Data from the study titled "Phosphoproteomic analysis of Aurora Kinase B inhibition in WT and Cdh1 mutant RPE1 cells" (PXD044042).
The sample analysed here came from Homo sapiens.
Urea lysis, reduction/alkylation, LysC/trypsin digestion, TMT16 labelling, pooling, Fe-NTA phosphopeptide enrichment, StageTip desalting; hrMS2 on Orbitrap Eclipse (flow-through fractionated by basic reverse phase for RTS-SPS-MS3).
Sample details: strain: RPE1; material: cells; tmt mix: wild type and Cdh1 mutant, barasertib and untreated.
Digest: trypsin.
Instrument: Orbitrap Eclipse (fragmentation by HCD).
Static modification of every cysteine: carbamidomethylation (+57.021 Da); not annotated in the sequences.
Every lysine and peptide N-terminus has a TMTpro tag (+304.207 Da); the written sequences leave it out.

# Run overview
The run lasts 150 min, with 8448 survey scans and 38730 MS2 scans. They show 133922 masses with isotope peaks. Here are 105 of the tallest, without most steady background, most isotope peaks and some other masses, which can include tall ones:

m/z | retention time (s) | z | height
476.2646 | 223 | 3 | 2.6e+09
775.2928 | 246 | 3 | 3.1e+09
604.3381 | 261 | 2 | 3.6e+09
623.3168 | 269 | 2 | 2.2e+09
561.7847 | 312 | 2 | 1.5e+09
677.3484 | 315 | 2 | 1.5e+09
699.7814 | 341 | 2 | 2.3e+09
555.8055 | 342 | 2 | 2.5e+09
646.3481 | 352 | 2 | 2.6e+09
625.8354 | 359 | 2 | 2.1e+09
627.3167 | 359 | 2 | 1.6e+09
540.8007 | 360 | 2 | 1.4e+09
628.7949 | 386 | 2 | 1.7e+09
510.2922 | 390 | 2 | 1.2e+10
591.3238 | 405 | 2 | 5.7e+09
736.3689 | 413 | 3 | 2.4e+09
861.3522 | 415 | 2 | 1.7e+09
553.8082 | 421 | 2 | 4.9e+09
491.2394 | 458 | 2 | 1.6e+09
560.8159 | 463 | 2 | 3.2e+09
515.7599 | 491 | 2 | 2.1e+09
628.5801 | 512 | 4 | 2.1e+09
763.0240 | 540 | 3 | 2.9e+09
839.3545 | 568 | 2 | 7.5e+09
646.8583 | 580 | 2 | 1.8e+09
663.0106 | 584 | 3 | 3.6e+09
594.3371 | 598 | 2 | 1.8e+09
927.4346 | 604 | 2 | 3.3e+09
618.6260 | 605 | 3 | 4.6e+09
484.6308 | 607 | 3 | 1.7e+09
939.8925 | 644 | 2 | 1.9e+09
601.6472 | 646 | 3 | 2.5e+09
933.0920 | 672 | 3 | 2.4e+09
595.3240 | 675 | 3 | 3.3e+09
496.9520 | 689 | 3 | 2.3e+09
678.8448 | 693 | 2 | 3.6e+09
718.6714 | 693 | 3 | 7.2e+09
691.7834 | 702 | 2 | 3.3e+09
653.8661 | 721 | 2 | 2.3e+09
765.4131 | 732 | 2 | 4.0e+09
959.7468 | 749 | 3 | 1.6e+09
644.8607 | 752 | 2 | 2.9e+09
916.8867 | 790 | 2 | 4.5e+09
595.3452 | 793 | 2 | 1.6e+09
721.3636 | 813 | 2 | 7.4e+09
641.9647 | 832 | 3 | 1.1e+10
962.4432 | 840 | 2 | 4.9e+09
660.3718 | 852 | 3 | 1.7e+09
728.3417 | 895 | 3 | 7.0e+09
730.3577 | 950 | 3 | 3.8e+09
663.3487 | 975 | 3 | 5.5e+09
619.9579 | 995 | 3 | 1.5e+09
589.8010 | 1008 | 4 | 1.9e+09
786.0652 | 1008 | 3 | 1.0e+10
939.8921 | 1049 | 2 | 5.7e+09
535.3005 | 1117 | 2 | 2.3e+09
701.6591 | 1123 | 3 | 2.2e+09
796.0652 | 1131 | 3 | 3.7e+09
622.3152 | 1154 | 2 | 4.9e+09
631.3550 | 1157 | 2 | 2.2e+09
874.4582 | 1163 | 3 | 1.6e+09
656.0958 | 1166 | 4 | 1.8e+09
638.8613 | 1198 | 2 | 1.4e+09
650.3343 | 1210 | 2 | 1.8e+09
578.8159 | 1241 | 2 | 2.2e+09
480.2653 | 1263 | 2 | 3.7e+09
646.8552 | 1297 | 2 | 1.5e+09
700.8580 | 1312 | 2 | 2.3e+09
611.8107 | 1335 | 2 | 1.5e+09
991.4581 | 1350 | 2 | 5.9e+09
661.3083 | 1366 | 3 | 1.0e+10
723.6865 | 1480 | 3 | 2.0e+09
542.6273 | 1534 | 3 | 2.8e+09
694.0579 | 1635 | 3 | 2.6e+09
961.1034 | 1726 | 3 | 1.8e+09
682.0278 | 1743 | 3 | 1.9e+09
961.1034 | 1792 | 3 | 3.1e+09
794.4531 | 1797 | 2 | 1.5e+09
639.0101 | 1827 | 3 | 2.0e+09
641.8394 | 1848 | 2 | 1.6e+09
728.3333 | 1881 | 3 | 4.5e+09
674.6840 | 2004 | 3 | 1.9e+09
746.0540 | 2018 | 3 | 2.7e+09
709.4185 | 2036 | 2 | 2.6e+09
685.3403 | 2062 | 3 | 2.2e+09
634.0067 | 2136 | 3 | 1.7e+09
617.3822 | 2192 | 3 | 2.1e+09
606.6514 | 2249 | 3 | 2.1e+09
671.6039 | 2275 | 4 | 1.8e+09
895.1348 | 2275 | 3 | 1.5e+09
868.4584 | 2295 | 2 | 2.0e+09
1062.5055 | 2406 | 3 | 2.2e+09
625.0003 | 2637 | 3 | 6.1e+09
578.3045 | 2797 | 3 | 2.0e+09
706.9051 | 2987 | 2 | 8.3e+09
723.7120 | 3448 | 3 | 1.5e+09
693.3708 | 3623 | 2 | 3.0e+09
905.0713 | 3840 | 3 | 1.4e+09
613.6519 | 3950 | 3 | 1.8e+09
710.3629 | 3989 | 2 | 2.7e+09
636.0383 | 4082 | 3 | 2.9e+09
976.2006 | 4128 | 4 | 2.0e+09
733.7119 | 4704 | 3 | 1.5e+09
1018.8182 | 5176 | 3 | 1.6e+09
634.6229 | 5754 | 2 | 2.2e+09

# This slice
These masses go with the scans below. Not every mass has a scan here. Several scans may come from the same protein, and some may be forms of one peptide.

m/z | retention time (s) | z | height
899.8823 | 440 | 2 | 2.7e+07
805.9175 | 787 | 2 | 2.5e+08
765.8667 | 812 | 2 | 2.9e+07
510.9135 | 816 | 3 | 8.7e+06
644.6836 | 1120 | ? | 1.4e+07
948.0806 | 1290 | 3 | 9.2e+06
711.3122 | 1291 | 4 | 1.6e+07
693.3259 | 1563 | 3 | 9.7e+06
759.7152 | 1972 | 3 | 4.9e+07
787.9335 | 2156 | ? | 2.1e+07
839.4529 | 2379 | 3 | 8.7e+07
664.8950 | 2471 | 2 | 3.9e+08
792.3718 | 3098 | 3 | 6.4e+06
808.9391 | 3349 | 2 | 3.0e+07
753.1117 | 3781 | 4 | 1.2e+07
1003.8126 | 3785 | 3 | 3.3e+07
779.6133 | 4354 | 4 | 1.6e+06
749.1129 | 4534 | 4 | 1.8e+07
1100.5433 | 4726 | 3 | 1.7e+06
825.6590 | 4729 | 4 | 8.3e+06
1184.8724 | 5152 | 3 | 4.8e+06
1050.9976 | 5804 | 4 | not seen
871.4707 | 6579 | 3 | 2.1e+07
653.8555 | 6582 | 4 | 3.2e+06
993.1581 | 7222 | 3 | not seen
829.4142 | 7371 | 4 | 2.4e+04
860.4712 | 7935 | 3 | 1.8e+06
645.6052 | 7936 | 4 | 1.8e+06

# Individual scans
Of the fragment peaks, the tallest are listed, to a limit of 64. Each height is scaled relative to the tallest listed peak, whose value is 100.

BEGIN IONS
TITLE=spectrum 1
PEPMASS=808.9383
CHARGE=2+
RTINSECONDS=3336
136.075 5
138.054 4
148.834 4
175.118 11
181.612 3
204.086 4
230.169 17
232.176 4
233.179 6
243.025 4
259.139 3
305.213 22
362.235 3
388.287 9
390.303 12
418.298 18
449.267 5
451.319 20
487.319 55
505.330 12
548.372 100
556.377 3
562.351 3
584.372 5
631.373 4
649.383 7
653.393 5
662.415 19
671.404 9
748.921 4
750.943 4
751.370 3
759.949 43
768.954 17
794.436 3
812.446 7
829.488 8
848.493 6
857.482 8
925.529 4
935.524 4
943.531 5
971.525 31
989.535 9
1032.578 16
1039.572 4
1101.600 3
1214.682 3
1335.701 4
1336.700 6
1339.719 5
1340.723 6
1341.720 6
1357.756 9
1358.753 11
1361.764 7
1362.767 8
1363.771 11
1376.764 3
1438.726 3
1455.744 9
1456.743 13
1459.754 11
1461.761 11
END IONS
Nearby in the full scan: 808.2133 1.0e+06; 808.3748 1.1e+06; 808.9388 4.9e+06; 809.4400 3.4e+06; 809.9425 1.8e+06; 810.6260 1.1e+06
Peak labels: {"y(1)+ +K": 451.319, "y(2)+ +P": 548.372, "y(3)+ +N": 662.415, "y(4)+ +W": 848.493, "y(5)+ +S": 935.524, "y(6)+ +P": 1032.578, "b(1)+ +L": 418.298, "y(7)-H3PO4+": 1101.600, "b(2)-H3PO4+": 487.319, "b(3)-H3PO4+": 584.372, "b(4)-H3PO4+": 671.404, "b(4)-H2O+": 751.370, "b(5)-H3PO4+": 857.482, "b(6)-H3PO4+": 971.525, "a(1)+": 390.303, "p-H3PO4++": 759.949, "intact tag": 305.213}
Likeliest peptide: LS[+79.9663]PSWNPK
Confidence: 99%
Alternatives: none

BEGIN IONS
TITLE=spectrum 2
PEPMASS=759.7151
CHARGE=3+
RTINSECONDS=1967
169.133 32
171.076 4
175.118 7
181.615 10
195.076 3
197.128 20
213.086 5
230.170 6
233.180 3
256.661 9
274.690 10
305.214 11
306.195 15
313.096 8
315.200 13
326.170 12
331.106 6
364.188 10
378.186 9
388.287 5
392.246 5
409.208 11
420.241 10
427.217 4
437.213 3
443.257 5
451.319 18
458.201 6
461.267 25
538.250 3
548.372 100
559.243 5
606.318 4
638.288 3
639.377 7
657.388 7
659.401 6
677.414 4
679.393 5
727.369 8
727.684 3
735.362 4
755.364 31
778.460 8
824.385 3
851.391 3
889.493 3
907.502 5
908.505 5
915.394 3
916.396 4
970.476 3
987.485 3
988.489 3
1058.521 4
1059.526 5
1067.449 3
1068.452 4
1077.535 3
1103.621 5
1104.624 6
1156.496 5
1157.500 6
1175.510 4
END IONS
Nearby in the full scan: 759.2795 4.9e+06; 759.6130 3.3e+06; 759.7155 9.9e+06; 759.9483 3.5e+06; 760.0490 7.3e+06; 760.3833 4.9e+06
Peak labels: {"y(1)+ +K": 451.319, "y(2)+ +P": 548.372, "y(2)++": 274.690, "y(3)+ +E": 677.414, "y(4)+ +T": 778.460, "y(5)+ +E": 907.502, "y(7)+ +PV": 1103.621, "b(1)+ +S": 392.246, "b(2)+ +S[+79.9663]": 559.243, "b(4)+ +PV": 755.364, "b(5)+ +C": 915.394, "y(3)-H2O+": 659.401, "y(5)-H2O+": 889.493, "b(2)-H3PO4+": 461.267, "b(3)-H2O+": 638.288, "b(4)-H3PO4+": 657.388, "b(8)-H2O+": 1156.496, "a(4)+": 727.369, "PV-CO internal": 169.133, "PV internal": 197.128, "PVE internal": 326.170, "PVET internal": 427.217, "intact tag": 305.214, "y(5)+ 13C": 908.505, "y(7)+ 13C": 1104.624, "b(8)-H2O+ 13C": 1157.500}
Likeliest peptide: SS[+79.9663]PVCSTAPVETEPK
Confidence: 98%
Alternatives: none

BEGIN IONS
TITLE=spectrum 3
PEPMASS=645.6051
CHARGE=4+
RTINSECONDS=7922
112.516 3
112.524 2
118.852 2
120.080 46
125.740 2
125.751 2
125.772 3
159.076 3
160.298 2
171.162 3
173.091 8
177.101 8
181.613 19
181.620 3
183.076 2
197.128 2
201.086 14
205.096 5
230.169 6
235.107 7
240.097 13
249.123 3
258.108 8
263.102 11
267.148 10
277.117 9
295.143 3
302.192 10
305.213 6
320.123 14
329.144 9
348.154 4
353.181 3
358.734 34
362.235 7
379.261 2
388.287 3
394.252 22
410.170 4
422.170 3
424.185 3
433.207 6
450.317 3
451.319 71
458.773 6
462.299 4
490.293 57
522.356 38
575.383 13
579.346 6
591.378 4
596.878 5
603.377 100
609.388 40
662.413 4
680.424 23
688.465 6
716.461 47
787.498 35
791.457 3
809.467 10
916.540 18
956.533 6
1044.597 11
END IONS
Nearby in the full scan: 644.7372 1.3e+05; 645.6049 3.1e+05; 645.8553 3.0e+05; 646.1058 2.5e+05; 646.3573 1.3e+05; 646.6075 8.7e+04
Peak labels: {"y(1)+ +K": 451.319, "y(2)+ +A": 522.356, "y(3)+ +S": 609.388, "y(4)+ +A": 680.424, "y(5)+ +E": 809.467, "y(6)+ +F": 956.533, "b(1)+ +G": 362.235, "b(2)+ +Q": 490.293, "b(3)+ +L": 603.377, "b(4)+ +L": 716.461, "b(5)+ +A": 787.498, "b(6)+ +E": 916.540, "b(7)+ +Q": 1044.597, "y(3)-H2O+": 591.378, "y(4)-H2O+": 662.413, "y(5)-H2O+": 791.457, "a(2)+": 462.299, "a(3)+": 575.383, "a(4)+": 688.465, "AS internal": 159.076, "AE-CO internal": 173.091, "GF-CO internal": 177.101, "AE-H2O internal": 183.076, "AE internal": 201.086, "GF internal": 205.096, "FD-CO internal": 235.107, "EQ-H2O internal": 240.097, "FE-CO internal": 249.123, "EQ internal": 258.108, "FD internal": 263.102, "FF-CO internal": 267.148, "FE internal": 277.117, "FF internal": 295.143, "GFD internal": 320.123, "AEQ internal": 329.144, "FEA internal": 348.154, "FDF internal": 410.170, "FFE internal": 424.185, "LGFD internal": 433.207, "F immonium": 120.080, "intact tag": 305.213}
Likeliest peptide: GQLLAEQLGFDFFEASAK
Confidence: 99%
Alternatives: none

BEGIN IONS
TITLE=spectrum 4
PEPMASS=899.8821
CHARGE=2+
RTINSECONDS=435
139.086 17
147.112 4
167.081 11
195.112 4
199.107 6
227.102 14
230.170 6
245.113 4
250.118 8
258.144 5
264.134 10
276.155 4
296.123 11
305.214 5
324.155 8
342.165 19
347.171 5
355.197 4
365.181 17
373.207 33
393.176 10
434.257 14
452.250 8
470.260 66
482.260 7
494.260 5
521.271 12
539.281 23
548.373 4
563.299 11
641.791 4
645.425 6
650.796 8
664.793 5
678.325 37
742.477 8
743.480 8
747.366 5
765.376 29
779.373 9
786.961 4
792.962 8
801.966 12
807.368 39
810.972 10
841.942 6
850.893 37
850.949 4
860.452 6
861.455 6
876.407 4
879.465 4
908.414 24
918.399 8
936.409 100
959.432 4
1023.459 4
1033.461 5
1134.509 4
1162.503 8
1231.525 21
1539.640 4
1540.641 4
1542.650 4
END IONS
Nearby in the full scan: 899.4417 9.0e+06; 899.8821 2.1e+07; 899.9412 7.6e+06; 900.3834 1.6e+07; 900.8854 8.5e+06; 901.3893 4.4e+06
Peak labels: {"y(7)+": 936.409, "b(1)+ +E": 434.257, "b(5)+": 1033.461, "p-H3PO4++": 850.893, "intact tag": 305.214}
Likeliest peptide: EWY[+79.9663]IGYY[+79.9663]QGR
Confidence: 50%
Alternatives: EWY[+79.9663]IGY[+79.9663]YQGR 35%

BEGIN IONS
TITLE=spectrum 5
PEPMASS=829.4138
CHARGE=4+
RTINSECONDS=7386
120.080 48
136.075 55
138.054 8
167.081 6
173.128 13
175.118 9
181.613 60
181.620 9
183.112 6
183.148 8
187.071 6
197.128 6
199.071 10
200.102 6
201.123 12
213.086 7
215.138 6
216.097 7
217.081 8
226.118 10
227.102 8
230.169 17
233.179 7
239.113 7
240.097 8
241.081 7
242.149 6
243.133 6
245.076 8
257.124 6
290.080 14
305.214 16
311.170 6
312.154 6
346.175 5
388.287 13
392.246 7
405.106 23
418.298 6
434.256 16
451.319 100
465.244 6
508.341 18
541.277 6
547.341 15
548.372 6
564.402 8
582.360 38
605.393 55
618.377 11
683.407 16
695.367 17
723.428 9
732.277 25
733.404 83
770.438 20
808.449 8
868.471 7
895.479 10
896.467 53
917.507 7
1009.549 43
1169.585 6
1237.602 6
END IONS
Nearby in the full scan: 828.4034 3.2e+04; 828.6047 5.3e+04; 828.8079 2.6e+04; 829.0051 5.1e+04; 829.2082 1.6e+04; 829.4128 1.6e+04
Peak labels: no ion series assigned
Likeliest peptide: unknown

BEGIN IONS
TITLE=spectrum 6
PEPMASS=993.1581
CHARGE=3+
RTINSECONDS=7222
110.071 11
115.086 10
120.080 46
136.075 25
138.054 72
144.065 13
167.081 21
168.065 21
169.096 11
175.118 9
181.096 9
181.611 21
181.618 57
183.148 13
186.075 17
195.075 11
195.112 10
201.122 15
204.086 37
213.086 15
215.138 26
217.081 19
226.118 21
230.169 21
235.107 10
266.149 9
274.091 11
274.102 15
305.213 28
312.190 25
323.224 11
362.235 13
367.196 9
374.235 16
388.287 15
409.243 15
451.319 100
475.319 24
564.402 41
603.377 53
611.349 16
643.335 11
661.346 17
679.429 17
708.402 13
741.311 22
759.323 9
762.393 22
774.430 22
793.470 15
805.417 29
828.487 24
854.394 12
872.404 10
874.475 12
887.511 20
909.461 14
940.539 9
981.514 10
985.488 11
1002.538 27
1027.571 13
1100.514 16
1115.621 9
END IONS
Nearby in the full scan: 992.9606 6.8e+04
Peak labels: {"y(1)+ +K": 451.319, "y(2)+ +I": 564.402, "y(3)+ +D": 679.429, "y(4)+ +N": 793.470, "y(5)+ +F": 940.539, "y(6)+ +S": 1027.571, "b(4)+": 759.323, "b(5)+ +L": 872.404, "b(6)+ +I": 985.488, "b(7)+ +D": 1100.514, "b(4)-H3PO4+": 661.346, "b(4)-H2O+": 741.311, "b(5)-H3PO4+": 774.430, "b(5)-H2O+": 854.394, "b(6)-H3PO4+": 887.511, "b(7)-H3PO4+": 1002.538, "b(8)-H3PO4+": 1115.621, "SEG internal": 274.102, "F immonium": 120.080, "intact tag": 305.213}
Likeliest peptide: S[+79.9663]EGTLIDLSEGFSETSFNDIK
Confidence: 95%
Alternatives: none

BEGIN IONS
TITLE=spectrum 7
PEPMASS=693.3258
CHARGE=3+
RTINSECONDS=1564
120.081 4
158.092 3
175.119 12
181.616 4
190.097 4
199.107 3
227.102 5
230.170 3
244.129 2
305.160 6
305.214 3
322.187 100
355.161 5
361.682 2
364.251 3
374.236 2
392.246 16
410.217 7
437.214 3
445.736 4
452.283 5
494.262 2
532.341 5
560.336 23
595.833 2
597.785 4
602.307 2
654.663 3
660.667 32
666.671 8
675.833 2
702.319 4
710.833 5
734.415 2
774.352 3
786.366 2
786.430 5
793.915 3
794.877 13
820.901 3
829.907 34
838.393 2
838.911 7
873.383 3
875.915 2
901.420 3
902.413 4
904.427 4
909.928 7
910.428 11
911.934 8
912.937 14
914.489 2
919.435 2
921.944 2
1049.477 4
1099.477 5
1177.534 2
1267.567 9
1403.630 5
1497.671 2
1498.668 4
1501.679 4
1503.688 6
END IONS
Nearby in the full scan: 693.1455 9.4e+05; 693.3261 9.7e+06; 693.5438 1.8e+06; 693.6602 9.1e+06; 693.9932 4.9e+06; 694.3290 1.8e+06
Peak labels: {"y(1)+ +R": 175.119, "y(2)+ +F": 322.187, "y(3)+ +D": 437.214, "y(5)++ +RE": 361.682, "b(1)+ +S": 392.246, "b(3)+ +PA": 560.336, "b(5)+ +PE": 786.430, "b(6)+ +Q": 914.489, "y(1)-NH3+": 158.092, "y(2)-NH3+": 305.160, "y(7)-H3PO4+": 919.435, "y(9)-H3PO4++": 597.785, "y(11)-H3PO4++": 710.833, "y(13)-H3PO4++": 794.877, "b(12)-H3PO4++": 829.907, "a(1)+": 364.251, "a(3)+": 532.341, "p-H3PO4+++": 660.667, "PE-CO internal": 199.107, "PE internal": 227.102, "PEQ internal": 355.161, "F immonium": 120.081, "intact tag": 305.214}
Likeliest peptide: SPAPEQFQS[+79.9663]REDFR
Confidence: 99%
Alternatives: none

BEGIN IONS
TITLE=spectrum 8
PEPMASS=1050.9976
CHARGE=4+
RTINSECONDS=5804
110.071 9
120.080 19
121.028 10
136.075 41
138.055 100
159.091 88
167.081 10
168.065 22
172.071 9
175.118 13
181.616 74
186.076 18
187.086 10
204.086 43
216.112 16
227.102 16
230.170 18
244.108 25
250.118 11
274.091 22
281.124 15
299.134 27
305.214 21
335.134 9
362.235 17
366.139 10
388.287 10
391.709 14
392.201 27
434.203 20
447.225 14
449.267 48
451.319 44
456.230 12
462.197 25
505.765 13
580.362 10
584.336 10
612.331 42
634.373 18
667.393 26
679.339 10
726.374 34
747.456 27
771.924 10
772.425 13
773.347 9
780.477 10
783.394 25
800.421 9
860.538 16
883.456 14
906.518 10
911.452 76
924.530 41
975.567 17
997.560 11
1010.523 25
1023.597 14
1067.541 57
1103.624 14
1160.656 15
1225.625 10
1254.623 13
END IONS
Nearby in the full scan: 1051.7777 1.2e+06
Peak labels: {"y(1)+ +K": 451.319, "y(2)+ +E": 580.362, "y(3)+ +S": 667.393, "y(4)+ +L": 780.477, "y(6)+ +GS": 924.530, "y(7)+ +V": 1023.597, "y(8)+ +H": 1160.656, "y(12)++": 771.924, "b(1)+ +G": 362.235, "b(2)+ +S": 449.267, "b(3)+ +Y": 612.331, "b(4)+ +N": 726.374, "b(5)+ +G": 783.394, "b(6)+ +Q": 911.452, "b(7)+ +V": 1010.523, "b(8)+ +G": 1067.541, "y(6)-H2O+": 906.518, "a(3)+": 584.336, "a(6)+": 883.456, "NG internal": 172.071, "GW-CO internal": 216.112, "GW internal": 244.108, "PSN-H2O internal": 281.124, "PSN internal": 299.134, "YNG internal": 335.134, "PSNY internal": 462.197, "H immonium": 110.071, "F immonium": 120.080, "Y immonium": 136.075, "W immonium": 159.091, "intact tag": 305.214, "y(12)++ 13C": 772.425}
Likeliest peptide: GSYNGQVGWFPSNYVTEEGDS[+79.9663]PLGDHVGSLSEK
Confidence: 65%
Alternatives: GSYNGQVGWFPS[+79.9663]NYVTEEGDSPLGDHVGSLSEK 15%; GSYNGQVGWFPSNYVT[+79.9663]EEGDSPLGDHVGSLSEK 10%

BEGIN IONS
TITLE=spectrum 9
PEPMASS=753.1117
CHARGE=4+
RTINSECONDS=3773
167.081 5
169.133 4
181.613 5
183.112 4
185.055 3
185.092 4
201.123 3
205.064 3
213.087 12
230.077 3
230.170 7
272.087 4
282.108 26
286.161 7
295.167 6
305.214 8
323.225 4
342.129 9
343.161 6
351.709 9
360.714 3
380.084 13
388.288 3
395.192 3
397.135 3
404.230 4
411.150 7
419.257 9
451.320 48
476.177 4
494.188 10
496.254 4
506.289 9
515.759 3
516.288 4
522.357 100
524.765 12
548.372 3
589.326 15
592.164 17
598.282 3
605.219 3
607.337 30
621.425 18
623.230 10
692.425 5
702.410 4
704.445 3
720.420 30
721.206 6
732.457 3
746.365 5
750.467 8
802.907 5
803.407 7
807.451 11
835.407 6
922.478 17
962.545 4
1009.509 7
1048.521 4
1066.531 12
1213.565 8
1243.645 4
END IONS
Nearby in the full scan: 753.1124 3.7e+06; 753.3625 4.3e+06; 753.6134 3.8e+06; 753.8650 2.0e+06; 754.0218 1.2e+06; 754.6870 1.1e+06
Peak labels: {"y(1)+ +K": 451.320, "y(2)+ +A": 522.357, "y(3)+ +V": 621.425, "y(4)+ +E": 750.467, "y(6)+ +PD": 962.545, "b(1)+ +N": 419.257, "b(2)+ +S": 506.289, "b(3)+ +T": 607.337, "b(4)+ +L": 720.420, "b(5)+ +S": 807.451, "b(6)+ +D": 922.478, "b(7)+ +S": 1009.509, "b(8)+ +G": 1066.531, "b(9)+ +M[+15.9949]": 1213.565, "y(4)-H2O+": 732.457, "y(7)-H3PO4++": 516.288, "y(9)-H3PO4+": 1243.645, "b(3)-H2O+": 589.326, "b(4)-H2O+": 702.410, "b(8)-H2O+": 1048.521, "a(4)+": 692.425, "LS-H2O internal": 183.112, "PD-CO internal": 185.092, "LS internal": 201.123, "GM[+15.9949] internal": 205.064, "PD internal": 213.087, "DN internal": 230.077, "PDE internal": 342.129, "IDN internal": 343.161, "PDS[+79.9663] internal": 380.084, "PDS[+79.9663]PD internal": 592.164, "PDS[+79.9663]PDE internal": 721.206, "intact tag": 305.214}
Likeliest peptide: NSTLSDSGM[+15.9949]IDNLPDS[+79.9663]PDEVAK
Confidence: 99%
Alternatives: none

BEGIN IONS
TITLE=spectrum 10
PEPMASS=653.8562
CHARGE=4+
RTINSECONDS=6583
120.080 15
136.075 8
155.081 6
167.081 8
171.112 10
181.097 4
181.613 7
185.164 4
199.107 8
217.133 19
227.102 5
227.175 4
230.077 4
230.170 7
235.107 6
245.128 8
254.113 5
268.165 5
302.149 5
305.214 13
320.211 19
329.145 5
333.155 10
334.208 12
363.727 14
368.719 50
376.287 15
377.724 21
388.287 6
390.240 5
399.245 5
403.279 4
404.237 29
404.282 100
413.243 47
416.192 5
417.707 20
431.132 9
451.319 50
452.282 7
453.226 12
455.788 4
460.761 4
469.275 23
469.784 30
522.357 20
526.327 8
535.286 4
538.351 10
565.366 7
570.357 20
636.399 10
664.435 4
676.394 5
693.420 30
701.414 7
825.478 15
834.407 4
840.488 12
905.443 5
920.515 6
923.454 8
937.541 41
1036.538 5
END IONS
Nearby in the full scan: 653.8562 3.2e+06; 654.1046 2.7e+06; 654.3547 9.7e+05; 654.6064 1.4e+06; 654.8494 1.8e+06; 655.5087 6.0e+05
Peak labels: {"y(1)+ +K": 451.319, "y(2)+ +A": 522.357, "y(3)+ +N": 636.399, "y(4)+ +G": 693.420, "y(5)+ +F": 840.488, "y(6)+ +P": 937.541, "y(6)++": 469.275, "b(1)+ +V": 404.282, "b(6)+": 923.454, "b(7)+ +L": 1036.538, "y(4)-NH3+": 676.394, "y(6)-NH3+": 920.515, "y(6)-NH3++": 460.761, "b(3)-H3PO4+": 570.357, "b(5)-H2O+": 834.407, "b(6)-H3PO4+": 825.478, "b(6)-H2O+": 905.443, "a(1)+": 376.287, "PT-CO internal": 171.112, "PT-H2O internal": 181.097, "PT internal": 199.107, "PF-CO internal": 217.133, "LL internal": 227.175, "DN internal": 230.077, "PF internal": 245.128, "PFG internal": 302.149, "VDN internal": 329.145, "PFGN internal": 416.192, "F immonium": 120.080, "intact tag": 305.214}
Likeliest peptide: VPS[+79.9663]PSALLVDNPTPFGNAK
Confidence: 99%
Alternatives: none

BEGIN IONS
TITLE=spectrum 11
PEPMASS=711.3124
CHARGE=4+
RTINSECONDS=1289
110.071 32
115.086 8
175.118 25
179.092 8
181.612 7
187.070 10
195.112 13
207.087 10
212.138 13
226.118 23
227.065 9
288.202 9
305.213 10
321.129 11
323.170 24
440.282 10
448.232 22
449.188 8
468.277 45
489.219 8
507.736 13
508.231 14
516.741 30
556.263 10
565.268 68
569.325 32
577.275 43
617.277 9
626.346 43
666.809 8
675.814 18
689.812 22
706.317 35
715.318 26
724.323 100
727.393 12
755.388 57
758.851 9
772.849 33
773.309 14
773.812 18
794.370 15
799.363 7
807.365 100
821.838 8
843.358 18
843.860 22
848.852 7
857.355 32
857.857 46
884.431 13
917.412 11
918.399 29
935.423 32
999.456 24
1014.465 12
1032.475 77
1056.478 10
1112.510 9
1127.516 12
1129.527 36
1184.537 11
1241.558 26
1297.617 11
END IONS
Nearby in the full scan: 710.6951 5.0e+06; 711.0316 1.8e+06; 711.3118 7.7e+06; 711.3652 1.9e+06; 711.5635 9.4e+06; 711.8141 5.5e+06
Peak labels: {"y(1)+ +R": 175.118, "y(2)+ +L": 288.202, "y(3)+ +C": 448.232, "y(4)+ +E": 577.275, "y(5)+ +E": 706.317, "y(6)+ +T": 807.365, "y(7)+ +Q": 935.423, "y(8)+ +P": 1032.475, "y(8)++": 516.741, "y(9)+ +P": 1129.527, "y(9)++": 565.268, "y(11)+ +PA": 1297.617, "b(1)+ +Y": 468.277, "b(2)+ +T": 569.325, "b(3)+ +G": 626.346, "b(4)+ +E": 755.388, "b(5)+ +E": 884.431, "b(6)+ +D": 999.456, "b(7)+ +G": 1056.478, "b(8)+ +A": 1127.516, "b(9)+ +G": 1184.537, "b(10)+ +G": 1241.558, "b(11)++ +H": 689.812, "b(12)++ +S[+79.9663]": 773.309, "b(13)++ +P": 821.838, "b(14)++ +A": 857.355, "y(7)-H2O+": 917.412, "y(7)-NH3+": 918.399, "y(8)-H2O+": 1014.465, "y(8)-H2O++": 507.736, "y(8)-NH3++": 508.231, "y(9)-NH3+": 1112.510, "y(9)-H2O++": 556.263, "b(12)-H3PO4++": 724.323, "b(13)-H3PO4++": 772.849, "a(1)+": 440.282, "a(4)+": 727.393, "GE internal": 187.070, "PP internal": 195.112, "PQ internal": 226.118, "PPQ internal": 323.170, "H immonium": 110.071, "intact tag": 305.213, "b(12)++ 13C": 773.812, "b(14)++ 13C": 857.857}
Likeliest peptide: YTGEEDGAGGHS[+79.9663]PAPPQTEECLR
Confidence: 99%
Alternatives: none

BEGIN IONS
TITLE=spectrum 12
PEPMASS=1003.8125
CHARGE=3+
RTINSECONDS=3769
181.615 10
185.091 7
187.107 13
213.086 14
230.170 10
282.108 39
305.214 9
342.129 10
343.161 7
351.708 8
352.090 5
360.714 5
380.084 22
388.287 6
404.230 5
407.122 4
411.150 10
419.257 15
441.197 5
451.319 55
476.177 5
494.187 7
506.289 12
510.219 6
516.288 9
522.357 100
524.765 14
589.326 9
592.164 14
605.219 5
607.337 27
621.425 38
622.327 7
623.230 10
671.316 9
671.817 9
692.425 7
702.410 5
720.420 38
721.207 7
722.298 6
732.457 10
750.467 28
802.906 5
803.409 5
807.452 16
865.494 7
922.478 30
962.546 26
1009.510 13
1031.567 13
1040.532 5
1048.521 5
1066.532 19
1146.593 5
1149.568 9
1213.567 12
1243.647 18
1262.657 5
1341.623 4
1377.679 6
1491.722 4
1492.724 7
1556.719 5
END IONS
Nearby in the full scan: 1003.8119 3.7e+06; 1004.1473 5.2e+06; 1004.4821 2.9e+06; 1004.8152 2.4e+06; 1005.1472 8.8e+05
Same neutral mass as scan 9, in a different charge state and at about the same time. Recurring here: that scan's b(7)+, b(8)+, b(9)+, y(1)+, y(2)+, y(3)+, y(4)+ and y(6)+.
Peak labels: {"y(1)+ +K": 451.319, "y(2)+ +A": 522.357, "y(3)+ +V": 621.425, "y(4)+ +E": 750.467, "y(5)+ +D": 865.494, "y(6)+ +P": 962.546, "y(9)+ +PDS[+79.9663]": 1341.623, "y(9)++": 671.316, "b(1)+ +N": 419.257, "b(2)+ +S": 506.289, "b(3)+ +T": 607.337, "b(4)+ +L": 720.420, "b(5)+ +S": 807.452, "b(6)+ +D": 922.478, "b(7)+ +S": 1009.510, "b(8)+ +G": 1066.532, "b(9)+ +M[+15.9949]": 1213.567, "y(4)-H2O+": 732.457, "y(7)-H3PO4+": 1031.567, "y(7)-H3PO4++": 516.288, "y(8)-H3PO4+": 1146.593, "y(9)-H3PO4+": 1243.647, "y(9)-H3PO4++": 622.327, "b(3)-H2O+": 589.326, "b(4)-H2O+": 702.410, "b(8)-H2O+": 1048.521, "b(9)-CH4SO+": 1149.568, "b(10)-CH4SO+": 1262.657, "b(11)-CH4SO+": 1377.679, "b(12)-CH4SO+": 1491.722, "a(4)+": 692.425, "PD-CO internal": 185.091, "PD internal": 213.086, "PDE internal": 342.129, "IDN internal": 343.161, "PDS[+79.9663] internal": 380.084, "DSGM[+15.9949] internal": 407.122, "PDEV internal": 441.197, "PDS[+79.9663]PD internal": 592.164, "PDS[+79.9663]PDE internal": 721.207, "intact tag": 305.214, "y(9)++ 13C": 671.817, "b(12)-CH4SO+ 13C": 1492.724}
Likeliest peptide: NSTLSDSGM[+15.9949]IDNLPDS[+79.9663]PDEVAK
Confidence: 99%
Alternatives: none

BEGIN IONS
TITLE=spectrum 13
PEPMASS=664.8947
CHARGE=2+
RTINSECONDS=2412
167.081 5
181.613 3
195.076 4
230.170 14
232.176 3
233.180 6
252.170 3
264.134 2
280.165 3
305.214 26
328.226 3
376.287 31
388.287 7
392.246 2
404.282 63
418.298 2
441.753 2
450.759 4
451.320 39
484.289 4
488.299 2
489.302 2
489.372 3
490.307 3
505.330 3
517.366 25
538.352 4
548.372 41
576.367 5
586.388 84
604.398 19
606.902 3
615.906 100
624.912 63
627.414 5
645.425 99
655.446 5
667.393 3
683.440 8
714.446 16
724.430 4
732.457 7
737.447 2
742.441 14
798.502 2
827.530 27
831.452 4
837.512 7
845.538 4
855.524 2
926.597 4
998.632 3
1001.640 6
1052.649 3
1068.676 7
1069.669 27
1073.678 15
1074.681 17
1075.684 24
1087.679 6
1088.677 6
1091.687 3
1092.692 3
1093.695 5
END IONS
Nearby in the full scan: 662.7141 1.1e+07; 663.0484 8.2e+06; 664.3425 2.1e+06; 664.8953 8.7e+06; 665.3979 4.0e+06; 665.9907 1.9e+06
Peak labels: no ion series assigned
Likeliest peptide: unknown

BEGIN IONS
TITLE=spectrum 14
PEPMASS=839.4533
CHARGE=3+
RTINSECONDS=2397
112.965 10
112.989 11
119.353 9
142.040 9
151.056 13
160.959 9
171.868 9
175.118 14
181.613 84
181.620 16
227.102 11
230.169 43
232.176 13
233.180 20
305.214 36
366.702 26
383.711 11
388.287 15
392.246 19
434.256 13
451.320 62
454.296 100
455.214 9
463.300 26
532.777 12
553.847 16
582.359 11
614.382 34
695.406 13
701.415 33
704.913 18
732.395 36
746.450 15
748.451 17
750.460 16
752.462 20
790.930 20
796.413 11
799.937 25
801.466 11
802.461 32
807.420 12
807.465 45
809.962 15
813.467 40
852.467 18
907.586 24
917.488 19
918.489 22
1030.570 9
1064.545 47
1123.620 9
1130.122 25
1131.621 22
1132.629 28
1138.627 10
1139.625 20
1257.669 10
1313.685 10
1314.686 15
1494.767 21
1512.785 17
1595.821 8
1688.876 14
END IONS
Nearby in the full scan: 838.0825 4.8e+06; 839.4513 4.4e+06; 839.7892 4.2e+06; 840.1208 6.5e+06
Peak labels: {"y(1)+ +K": 451.320, "y(2)+ +Y": 614.382, "y(3)+ +S": 701.415, "y(4)+ +T": 802.461, "y(5)+ +D": 917.488, "y(6)+ +L": 1030.570, "y(9)+ +GPE": 1313.685, "b(1)+ +S": 392.246, "y(11)-NH3+": 1494.767, "b(3)-H3PO4+": 907.586, "b(3)-H3PO4++": 454.296, "PELD internal": 455.214, "intact tag": 305.214, "y(5)+ 13C": 918.489, "y(9)+ 13C": 1314.686}
Likeliest peptide: SKT[+79.9663]PTGPELDTSYK
Confidence: 95%
Alternatives: none

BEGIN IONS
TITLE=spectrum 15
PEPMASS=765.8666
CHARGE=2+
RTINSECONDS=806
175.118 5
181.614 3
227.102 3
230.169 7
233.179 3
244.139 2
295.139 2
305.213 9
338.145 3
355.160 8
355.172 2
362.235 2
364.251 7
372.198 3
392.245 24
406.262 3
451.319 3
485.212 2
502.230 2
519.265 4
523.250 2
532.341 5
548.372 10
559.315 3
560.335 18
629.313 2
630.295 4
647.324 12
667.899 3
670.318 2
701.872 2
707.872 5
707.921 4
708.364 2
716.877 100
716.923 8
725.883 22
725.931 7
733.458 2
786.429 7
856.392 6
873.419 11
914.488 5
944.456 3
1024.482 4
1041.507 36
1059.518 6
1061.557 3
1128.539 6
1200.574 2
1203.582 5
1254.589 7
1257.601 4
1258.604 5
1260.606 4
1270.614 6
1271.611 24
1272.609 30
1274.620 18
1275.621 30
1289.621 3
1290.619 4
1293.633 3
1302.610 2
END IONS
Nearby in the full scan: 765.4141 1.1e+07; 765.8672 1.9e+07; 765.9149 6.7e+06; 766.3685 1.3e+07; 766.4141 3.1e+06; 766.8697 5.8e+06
Compared with scan 7, the neutral mass is about 547.24 Da lighter. Shared peaks include scan 7's b(1)+, b(3)+, b(5)+, b(6)+ and y(1)+.
Peak labels: {"y(1)+ +R": 175.118, "b(1)+ +S": 392.245, "b(3)+ +PA": 560.335, "b(5)+ +PE": 786.429, "b(6)+ +Q": 914.488, "b(7)+ +F": 1061.557, "y(2)-H3PO4+": 244.139, "y(3)-H3PO4+": 372.198, "y(4)-H3PO4+": 519.265, "y(5)-H3PO4+": 647.324, "y(7)-H3PO4+": 873.419, "y(8)-H3PO4+": 944.456, "y(9)-H3PO4+": 1041.507, "a(1)+": 364.251, "a(3)+": 532.341, "p-H3PO4++": 716.877, "PE internal": 227.102, "PEQ internal": 355.160, "PEQF internal": 502.230, "PAPEQ internal": 523.250, "PAPEQF internal": 670.318, "intact tag": 305.213}
Likeliest peptide: SPAPEQFQS[+79.9663]R
Confidence: 99%
Alternatives: none

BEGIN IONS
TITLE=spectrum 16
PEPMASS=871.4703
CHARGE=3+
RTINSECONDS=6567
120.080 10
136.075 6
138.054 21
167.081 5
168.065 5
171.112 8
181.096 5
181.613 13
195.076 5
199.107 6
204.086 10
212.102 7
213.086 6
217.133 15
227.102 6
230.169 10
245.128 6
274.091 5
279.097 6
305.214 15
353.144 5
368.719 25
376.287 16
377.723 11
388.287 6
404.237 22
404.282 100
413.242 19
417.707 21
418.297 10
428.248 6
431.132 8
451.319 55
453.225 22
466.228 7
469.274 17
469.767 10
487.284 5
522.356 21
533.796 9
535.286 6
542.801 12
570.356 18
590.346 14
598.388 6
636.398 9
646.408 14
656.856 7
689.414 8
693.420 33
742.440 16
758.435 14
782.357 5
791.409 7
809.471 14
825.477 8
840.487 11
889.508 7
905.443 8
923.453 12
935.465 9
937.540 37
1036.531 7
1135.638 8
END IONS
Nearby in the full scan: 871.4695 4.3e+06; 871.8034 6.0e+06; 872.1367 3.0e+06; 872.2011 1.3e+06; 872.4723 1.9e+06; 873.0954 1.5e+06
Same neutral mass as scan 10, at another charge and at about the same time. Shared peaks include that scan's b(7)+, y(1)+, y(2)+, y(3)+, y(4)+, y(5)+, y(6)+ and y(6)++.
Peak labels: {"y(1)+ +K": 451.319, "y(2)+ +A": 522.356, "y(3)+ +N": 636.398, "y(4)+ +G": 693.420, "y(5)+ +F": 840.487, "y(6)+ +P": 937.540, "y(6)++": 469.274, "y(8)+ +PT": 1135.638, "b(1)+ +V": 404.282, "b(6)+": 923.453, "b(7)+ +L": 1036.531, "b(3)-H3PO4+": 570.356, "b(6)-H3PO4+": 825.477, "b(6)-H2O+": 905.443, "a(1)+": 376.287, "PT-CO internal": 171.112, "PT-H2O internal": 181.096, "PT internal": 199.107, "NP internal": 212.102, "PF-CO internal": 217.133, "PF internal": 245.128, "F immonium": 120.080, "intact tag": 305.214}
Likeliest peptide: VPS[+79.9663]PSALLVDNPTPFGNAK
Confidence: 98%
Alternatives: none

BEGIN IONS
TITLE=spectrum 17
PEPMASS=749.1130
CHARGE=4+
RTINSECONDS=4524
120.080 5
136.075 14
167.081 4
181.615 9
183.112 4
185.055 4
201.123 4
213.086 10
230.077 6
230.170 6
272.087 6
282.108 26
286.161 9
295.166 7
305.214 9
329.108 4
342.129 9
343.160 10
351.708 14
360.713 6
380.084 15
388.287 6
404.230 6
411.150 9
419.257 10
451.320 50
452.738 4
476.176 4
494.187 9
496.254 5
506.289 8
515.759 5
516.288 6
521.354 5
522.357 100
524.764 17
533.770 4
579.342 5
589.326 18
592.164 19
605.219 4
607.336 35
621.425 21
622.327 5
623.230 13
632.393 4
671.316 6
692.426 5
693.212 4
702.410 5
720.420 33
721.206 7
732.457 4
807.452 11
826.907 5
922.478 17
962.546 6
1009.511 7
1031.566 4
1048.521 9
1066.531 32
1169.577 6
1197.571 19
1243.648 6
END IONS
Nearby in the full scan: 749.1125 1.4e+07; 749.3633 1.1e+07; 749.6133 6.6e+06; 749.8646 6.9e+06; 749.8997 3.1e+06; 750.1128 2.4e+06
Relative to scan 12, the neutral mass is about 15.99 Da lighter. The peaks in common include that scan's b(6)+, b(7)+, b(8)+, y(1)+, y(2)+, y(3)+, y(6)+ and y(9)++. Moved by the same mass: scan 12's b(9)+ to 1197.571.
Peak labels: {"y(1)+ +K": 451.320, "y(2)+ +A": 522.357, "y(3)+ +V": 621.425, "y(6)+ +PDE": 962.546, "y(9)++ +PDS[+79.9663]": 671.316, "b(1)+ +N": 419.257, "b(2)+ +S": 506.289, "b(3)+ +T": 607.336, "b(4)+ +L": 720.420, "b(5)+ +S": 807.452, "b(6)+ +D": 922.478, "b(7)+ +S": 1009.511, "b(8)+ +G": 1066.531, "b(9)+ +M": 1197.571, "y(4)-H2O+": 732.457, "y(7)-H3PO4+": 1031.566, "y(7)-H3PO4++": 516.288, "y(9)-H3PO4+": 1243.648, "y(9)-H3PO4++": 622.327, "b(3)-H2O+": 589.326, "b(4)-H2O+": 702.410, "b(8)-H2O+": 1048.521, "a(3)+": 579.342, "a(4)+": 692.426, "a(9)+": 1169.577, "LS-H2O internal": 183.112, "LS internal": 201.123, "PD internal": 213.086, "DN internal": 230.077, "PDE internal": 342.129, "IDN internal": 343.160, "PDS[+79.9663] internal": 380.084, "PDS[+79.9663]PD internal": 592.164, "PDS[+79.9663]PDE internal": 721.206, "intact tag": 305.214}
Likeliest peptide: NSTLSDSGMIDNLPDS[+79.9663]PDEVAK
Confidence: 99%
Alternatives: none

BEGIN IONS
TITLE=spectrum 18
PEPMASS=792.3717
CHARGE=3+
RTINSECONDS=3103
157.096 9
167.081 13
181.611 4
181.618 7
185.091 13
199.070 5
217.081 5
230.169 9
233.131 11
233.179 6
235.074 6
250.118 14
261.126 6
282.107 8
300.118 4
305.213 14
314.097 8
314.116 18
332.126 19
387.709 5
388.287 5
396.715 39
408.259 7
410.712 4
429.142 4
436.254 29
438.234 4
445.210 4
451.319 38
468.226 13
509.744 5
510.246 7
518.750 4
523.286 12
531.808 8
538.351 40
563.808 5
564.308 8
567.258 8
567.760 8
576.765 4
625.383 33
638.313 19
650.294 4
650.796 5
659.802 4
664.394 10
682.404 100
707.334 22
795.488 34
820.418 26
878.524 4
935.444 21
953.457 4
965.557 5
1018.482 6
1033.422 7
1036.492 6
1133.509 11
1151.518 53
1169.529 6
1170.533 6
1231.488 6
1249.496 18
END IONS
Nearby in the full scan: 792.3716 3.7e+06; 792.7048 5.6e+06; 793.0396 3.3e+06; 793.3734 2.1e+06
Peak labels: {"y(1)+ +K": 451.319, "y(2)+ +S": 538.351, "y(3)+ +S": 625.383, "y(4)+ +G": 682.404, "y(5)+ +L": 795.488, "y(8)++ +PSM[+15.9949]": 563.808, "b(1)+ +M": 436.254, "b(2)+ +S": 523.286, "b(3)+ +D": 638.313, "b(6)+ +S[+79.9663]LD": 1033.422, "b(8)+ +TD": 1249.496, "y(4)-H2O+": 664.394, "y(6)-CH4SO+": 878.524, "y(7)-CH4SO+": 965.557, "y(8)-CH4SO++": 531.808, "b(4)-H3PO4+": 707.334, "b(5)-H3PO4+": 820.418, "b(6)-H3PO4+": 935.444, "b(7)-H3PO4+": 1036.492, "b(8)-H3PO4+": 1151.518, "b(8)-H2O+": 1231.488, "a(1)+": 408.259, "PS-CO internal": 157.096, "PS-H2O internal": 167.081, "PS internal": 185.091, "DT-H2O internal": 199.070, "DT internal": 217.081, "M[+15.9949]L-CO internal": 233.131, "SM[+15.9949] internal": 235.074, "M[+15.9949]L internal": 261.126, "DPS-H2O internal": 282.107, "DPS internal": 300.118, "PSM[+15.9949]-H2O internal": 314.116, "PSM[+15.9949] internal": 332.126, "PSM[+15.9949]L internal": 445.210, "intact tag": 305.213}
Likeliest peptide: MSDS[+79.9663]LDTDPSM[+15.9949]LGSSK
Confidence: 99%
Alternatives: none

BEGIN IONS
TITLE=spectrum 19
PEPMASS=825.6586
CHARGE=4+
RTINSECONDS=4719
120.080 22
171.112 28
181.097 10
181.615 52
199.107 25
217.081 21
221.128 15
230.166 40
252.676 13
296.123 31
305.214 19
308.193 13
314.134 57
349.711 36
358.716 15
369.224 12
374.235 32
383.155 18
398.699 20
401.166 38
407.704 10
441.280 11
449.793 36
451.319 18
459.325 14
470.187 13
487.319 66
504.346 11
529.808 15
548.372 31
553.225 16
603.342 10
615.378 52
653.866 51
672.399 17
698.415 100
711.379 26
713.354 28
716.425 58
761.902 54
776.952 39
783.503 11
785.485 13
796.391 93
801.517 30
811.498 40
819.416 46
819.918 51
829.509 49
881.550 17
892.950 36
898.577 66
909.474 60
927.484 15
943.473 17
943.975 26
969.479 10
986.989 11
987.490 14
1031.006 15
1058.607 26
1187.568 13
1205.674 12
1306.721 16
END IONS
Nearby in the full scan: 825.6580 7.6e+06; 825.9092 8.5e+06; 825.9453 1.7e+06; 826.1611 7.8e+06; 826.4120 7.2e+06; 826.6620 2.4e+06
Peak labels: {"y(1)+ +K": 451.319, "y(2)+ +P": 548.372, "y(5)+ +PPR": 898.577, "y(5)++": 449.793, "y(6)+ +C": 1058.607, "y(6)++": 529.808, "y(7)+ +F": 1205.674, "y(7)++": 603.342, "y(8)+ +T": 1306.721, "y(8)++": 653.866, "y(9)++ +D": 711.379, "y(10)++ +T": 761.902, "y(11)++ +D": 819.416, "y(12)++ +F": 892.950, "y(13)++ +T": 943.473, "y(14)++ +S": 986.989, "b(3)+ +S[+79.9663]LQ": 713.354, "b(5)+ +TL": 927.484, "y(5)-NH3+": 881.550, "y(5)-NH3++": 441.280, "b(2)-H3PO4+": 487.319, "b(3)-H3PO4+": 615.378, "b(4)-H3PO4+": 716.425, "b(4)-H2O+": 796.391, "b(5)-H3PO4+": 829.509, "b(5)-H2O+": 909.474, "PT-CO internal": 171.112, "PT-H2O internal": 181.097, "PT internal": 199.107, "TD internal": 217.081, "PTD-H2O internal": 296.123, "PTD internal": 314.134, "PTDS internal": 401.166, "F immonium": 120.080, "intact tag": 305.214, "y(11)++ 13C": 819.918, "y(13)++ 13C": 943.975, "y(14)++ 13C": 987.490}
Likeliest peptide: S[+79.9663]LQTLPTDSSTFDTDTFCPPRPK
Confidence: 99%
Alternatives: none

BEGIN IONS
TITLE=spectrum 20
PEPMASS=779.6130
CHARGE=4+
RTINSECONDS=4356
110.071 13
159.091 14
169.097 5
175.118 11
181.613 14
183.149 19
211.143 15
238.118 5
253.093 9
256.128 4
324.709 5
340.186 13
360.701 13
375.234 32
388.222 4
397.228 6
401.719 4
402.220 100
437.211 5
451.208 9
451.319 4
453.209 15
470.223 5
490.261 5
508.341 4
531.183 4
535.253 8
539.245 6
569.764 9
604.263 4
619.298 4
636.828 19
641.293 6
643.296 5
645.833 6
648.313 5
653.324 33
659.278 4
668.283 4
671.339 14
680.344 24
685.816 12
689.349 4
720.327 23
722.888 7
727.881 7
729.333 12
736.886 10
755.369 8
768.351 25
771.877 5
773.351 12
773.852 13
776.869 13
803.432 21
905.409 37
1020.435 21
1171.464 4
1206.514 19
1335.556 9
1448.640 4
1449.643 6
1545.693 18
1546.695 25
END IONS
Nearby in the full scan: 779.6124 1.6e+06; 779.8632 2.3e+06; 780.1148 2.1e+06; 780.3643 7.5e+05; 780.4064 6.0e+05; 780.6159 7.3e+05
Peak labels: {"y(1)+ +R": 175.118, "y(3)+ +LS": 375.234, "y(4)+ +D": 490.261, "y(5)+ +Y": 653.324, "y(6)+ +D": 768.351, "y(7)+ +H": 905.409, "y(7)++": 453.209, "y(8)+ +D": 1020.435, "y(9)+ +W": 1206.514, "y(10)+ +E": 1335.556, "y(10)++": 668.283, "y(11)+ +L": 1448.640, "y(12)+ +P": 1545.693, "y(12)++": 773.351, "b(4)++": 360.701, "b(5)++ +T[+79.9663]": 451.208, "b(7)++ +PA": 535.253, "b(10)++ +SVD": 685.816, "b(11)++ +S": 729.333, "y(10)-H2O++": 659.278, "b(5)-H3PO4+": 803.432, "b(5)-H3PO4++": 402.220, "b(8)-H2O++": 569.764, "b(9)-H2O++": 619.298, "b(10)-H3PO4++": 636.828, "b(11)-H3PO4++": 680.344, "b(11)-H2O++": 720.327, "b(12)-H3PO4++": 736.886, "b(12)-H2O++": 776.869, "PA internal": 169.097, "IP-CO internal": 183.149, "IP internal": 211.143, "PAS-H2O internal": 238.118, "DH internal": 253.093, "PAS internal": 256.128, "PLE internal": 340.186, "PASVD internal": 470.223, "DHDY internal": 531.183, "PLEWD internal": 641.293, "H immonium": 110.071, "W immonium": 159.091, "y(12)++ 13C": 773.852, "y(11)+ 13C": 1449.643, "y(12)+ 13C": 1546.695}
Likeliest peptide: SGRDT[+79.9663]PASVDSIPLEWDHDYDLSR
Confidence: 98%
Alternatives: none

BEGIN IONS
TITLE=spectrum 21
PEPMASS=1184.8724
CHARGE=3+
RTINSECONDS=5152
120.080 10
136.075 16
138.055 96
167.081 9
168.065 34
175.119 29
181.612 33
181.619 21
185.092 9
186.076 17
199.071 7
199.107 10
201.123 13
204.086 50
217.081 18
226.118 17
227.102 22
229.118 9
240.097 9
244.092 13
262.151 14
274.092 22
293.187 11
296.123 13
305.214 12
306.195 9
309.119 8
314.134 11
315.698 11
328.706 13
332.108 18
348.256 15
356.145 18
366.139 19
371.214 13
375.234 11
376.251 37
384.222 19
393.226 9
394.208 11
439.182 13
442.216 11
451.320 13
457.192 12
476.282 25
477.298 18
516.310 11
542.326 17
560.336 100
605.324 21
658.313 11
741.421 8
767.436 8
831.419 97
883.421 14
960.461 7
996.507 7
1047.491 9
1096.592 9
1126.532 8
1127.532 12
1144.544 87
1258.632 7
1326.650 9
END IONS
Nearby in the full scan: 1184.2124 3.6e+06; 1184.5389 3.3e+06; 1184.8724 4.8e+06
Peak labels: no ion series assigned
Likeliest peptide: unassigned

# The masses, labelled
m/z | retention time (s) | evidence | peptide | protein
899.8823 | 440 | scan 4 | EWY[+79.9663]IGYY[+79.9663]QGR (site uncertain) | SH3BP4
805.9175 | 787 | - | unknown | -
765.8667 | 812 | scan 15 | SPAPEQFQS[+79.9663]R | SH3BP4
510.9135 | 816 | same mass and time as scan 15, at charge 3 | SPAPEQFQS[+79.9663]R | SH3BP4
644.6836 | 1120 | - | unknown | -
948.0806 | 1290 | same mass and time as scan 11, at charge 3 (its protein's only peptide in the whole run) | YTGEEDGAGGHS[+79.9663]PAPPQTEECLR | RECQL5 (rests on one peptide)
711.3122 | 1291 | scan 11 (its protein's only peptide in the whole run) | YTGEEDGAGGHS[+79.9663]PAPPQTEECLR | RECQL5 (rests on one peptide)
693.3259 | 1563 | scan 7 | SPAPEQFQS[+79.9663]REDFR | SH3BP4
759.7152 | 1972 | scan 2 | SS[+79.9663]PVCSTAPVETEPK | ATG2B
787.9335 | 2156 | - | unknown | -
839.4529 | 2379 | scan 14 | SKT[+79.9663]PTGPELDTSYK | SYNE1
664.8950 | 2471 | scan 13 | unknown | -
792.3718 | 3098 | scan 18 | MSDS[+79.9663]LDTDPSM[+15.9949]LGSSK | RAB3B
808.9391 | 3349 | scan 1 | LS[+79.9663]PSWNPK | ATG2B
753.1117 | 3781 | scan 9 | NSTLSDSGM[+15.9949]IDNLPDS[+79.9663]PDEVAK | SH3BP4
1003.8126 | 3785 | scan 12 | NSTLSDSGM[+15.9949]IDNLPDS[+79.9663]PDEVAK | SH3BP4
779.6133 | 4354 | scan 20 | SGRDT[+79.9663]PASVDSIPLEWDHDYDLSR | SYNE1
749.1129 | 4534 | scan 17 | NSTLSDSGMIDNLPDS[+79.9663]PDEVAK | SH3BP4
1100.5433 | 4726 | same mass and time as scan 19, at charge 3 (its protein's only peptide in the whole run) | S[+79.9663]LQTLPTDSSTFDTDTFCPPRPK | MIEF1 (rests on one peptide)
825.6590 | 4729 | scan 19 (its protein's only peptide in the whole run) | S[+79.9663]LQTLPTDSSTFDTDTFCPPRPK | MIEF1 (rests on one peptide)
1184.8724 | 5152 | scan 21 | unknown | -
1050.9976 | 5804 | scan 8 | GSYNGQVGWFPSNYVTEEGDS[+79.9663]PLGDHVGSLSEK (site uncertain) | NCK1
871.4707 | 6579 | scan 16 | VPS[+79.9663]PSALLVDNPTPFGNAK | SH3BP4
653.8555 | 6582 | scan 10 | VPS[+79.9663]PSALLVDNPTPFGNAK | SH3BP4
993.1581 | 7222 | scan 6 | S[+79.9663]EGTLIDLSEGFSETSFNDIK | SH3BP4
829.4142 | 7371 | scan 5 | unknown | -
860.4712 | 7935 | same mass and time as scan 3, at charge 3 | GQLLAEQLGFDFFEASAK | RAB3B
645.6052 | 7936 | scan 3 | GQLLAEQLGFDFFEASAK | RAB3B

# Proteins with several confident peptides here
- Scans 1 and 2: 2 peptides of Autophagy-related protein 2 homolog B (ATG2B, Q96BY7). These scans cover residues 239-261 of its 2078 residues.
- Scans 3 and 18: 2 peptides of Ras-related protein Rab-3B (RAB3B, P20337). These scans cover residues 150-167 and 187-202 of its 219 residues.
- Scans 4, 6, 7, 9, 10, 12, 15, 16 and 17: 6 peptides of SH3 domain-binding protein 4 (SH3BP4, Q9P0V3). These scans cover residues 19-58, 116-137, 271-284 and 701-710 of its 963 residues.
- Scans 14 and 20: 2 peptides of Nesprin-1 (SYNE1, Q8NF91). These scans cover residues 8270-8293 and 8358-8371 of its 8797 residues.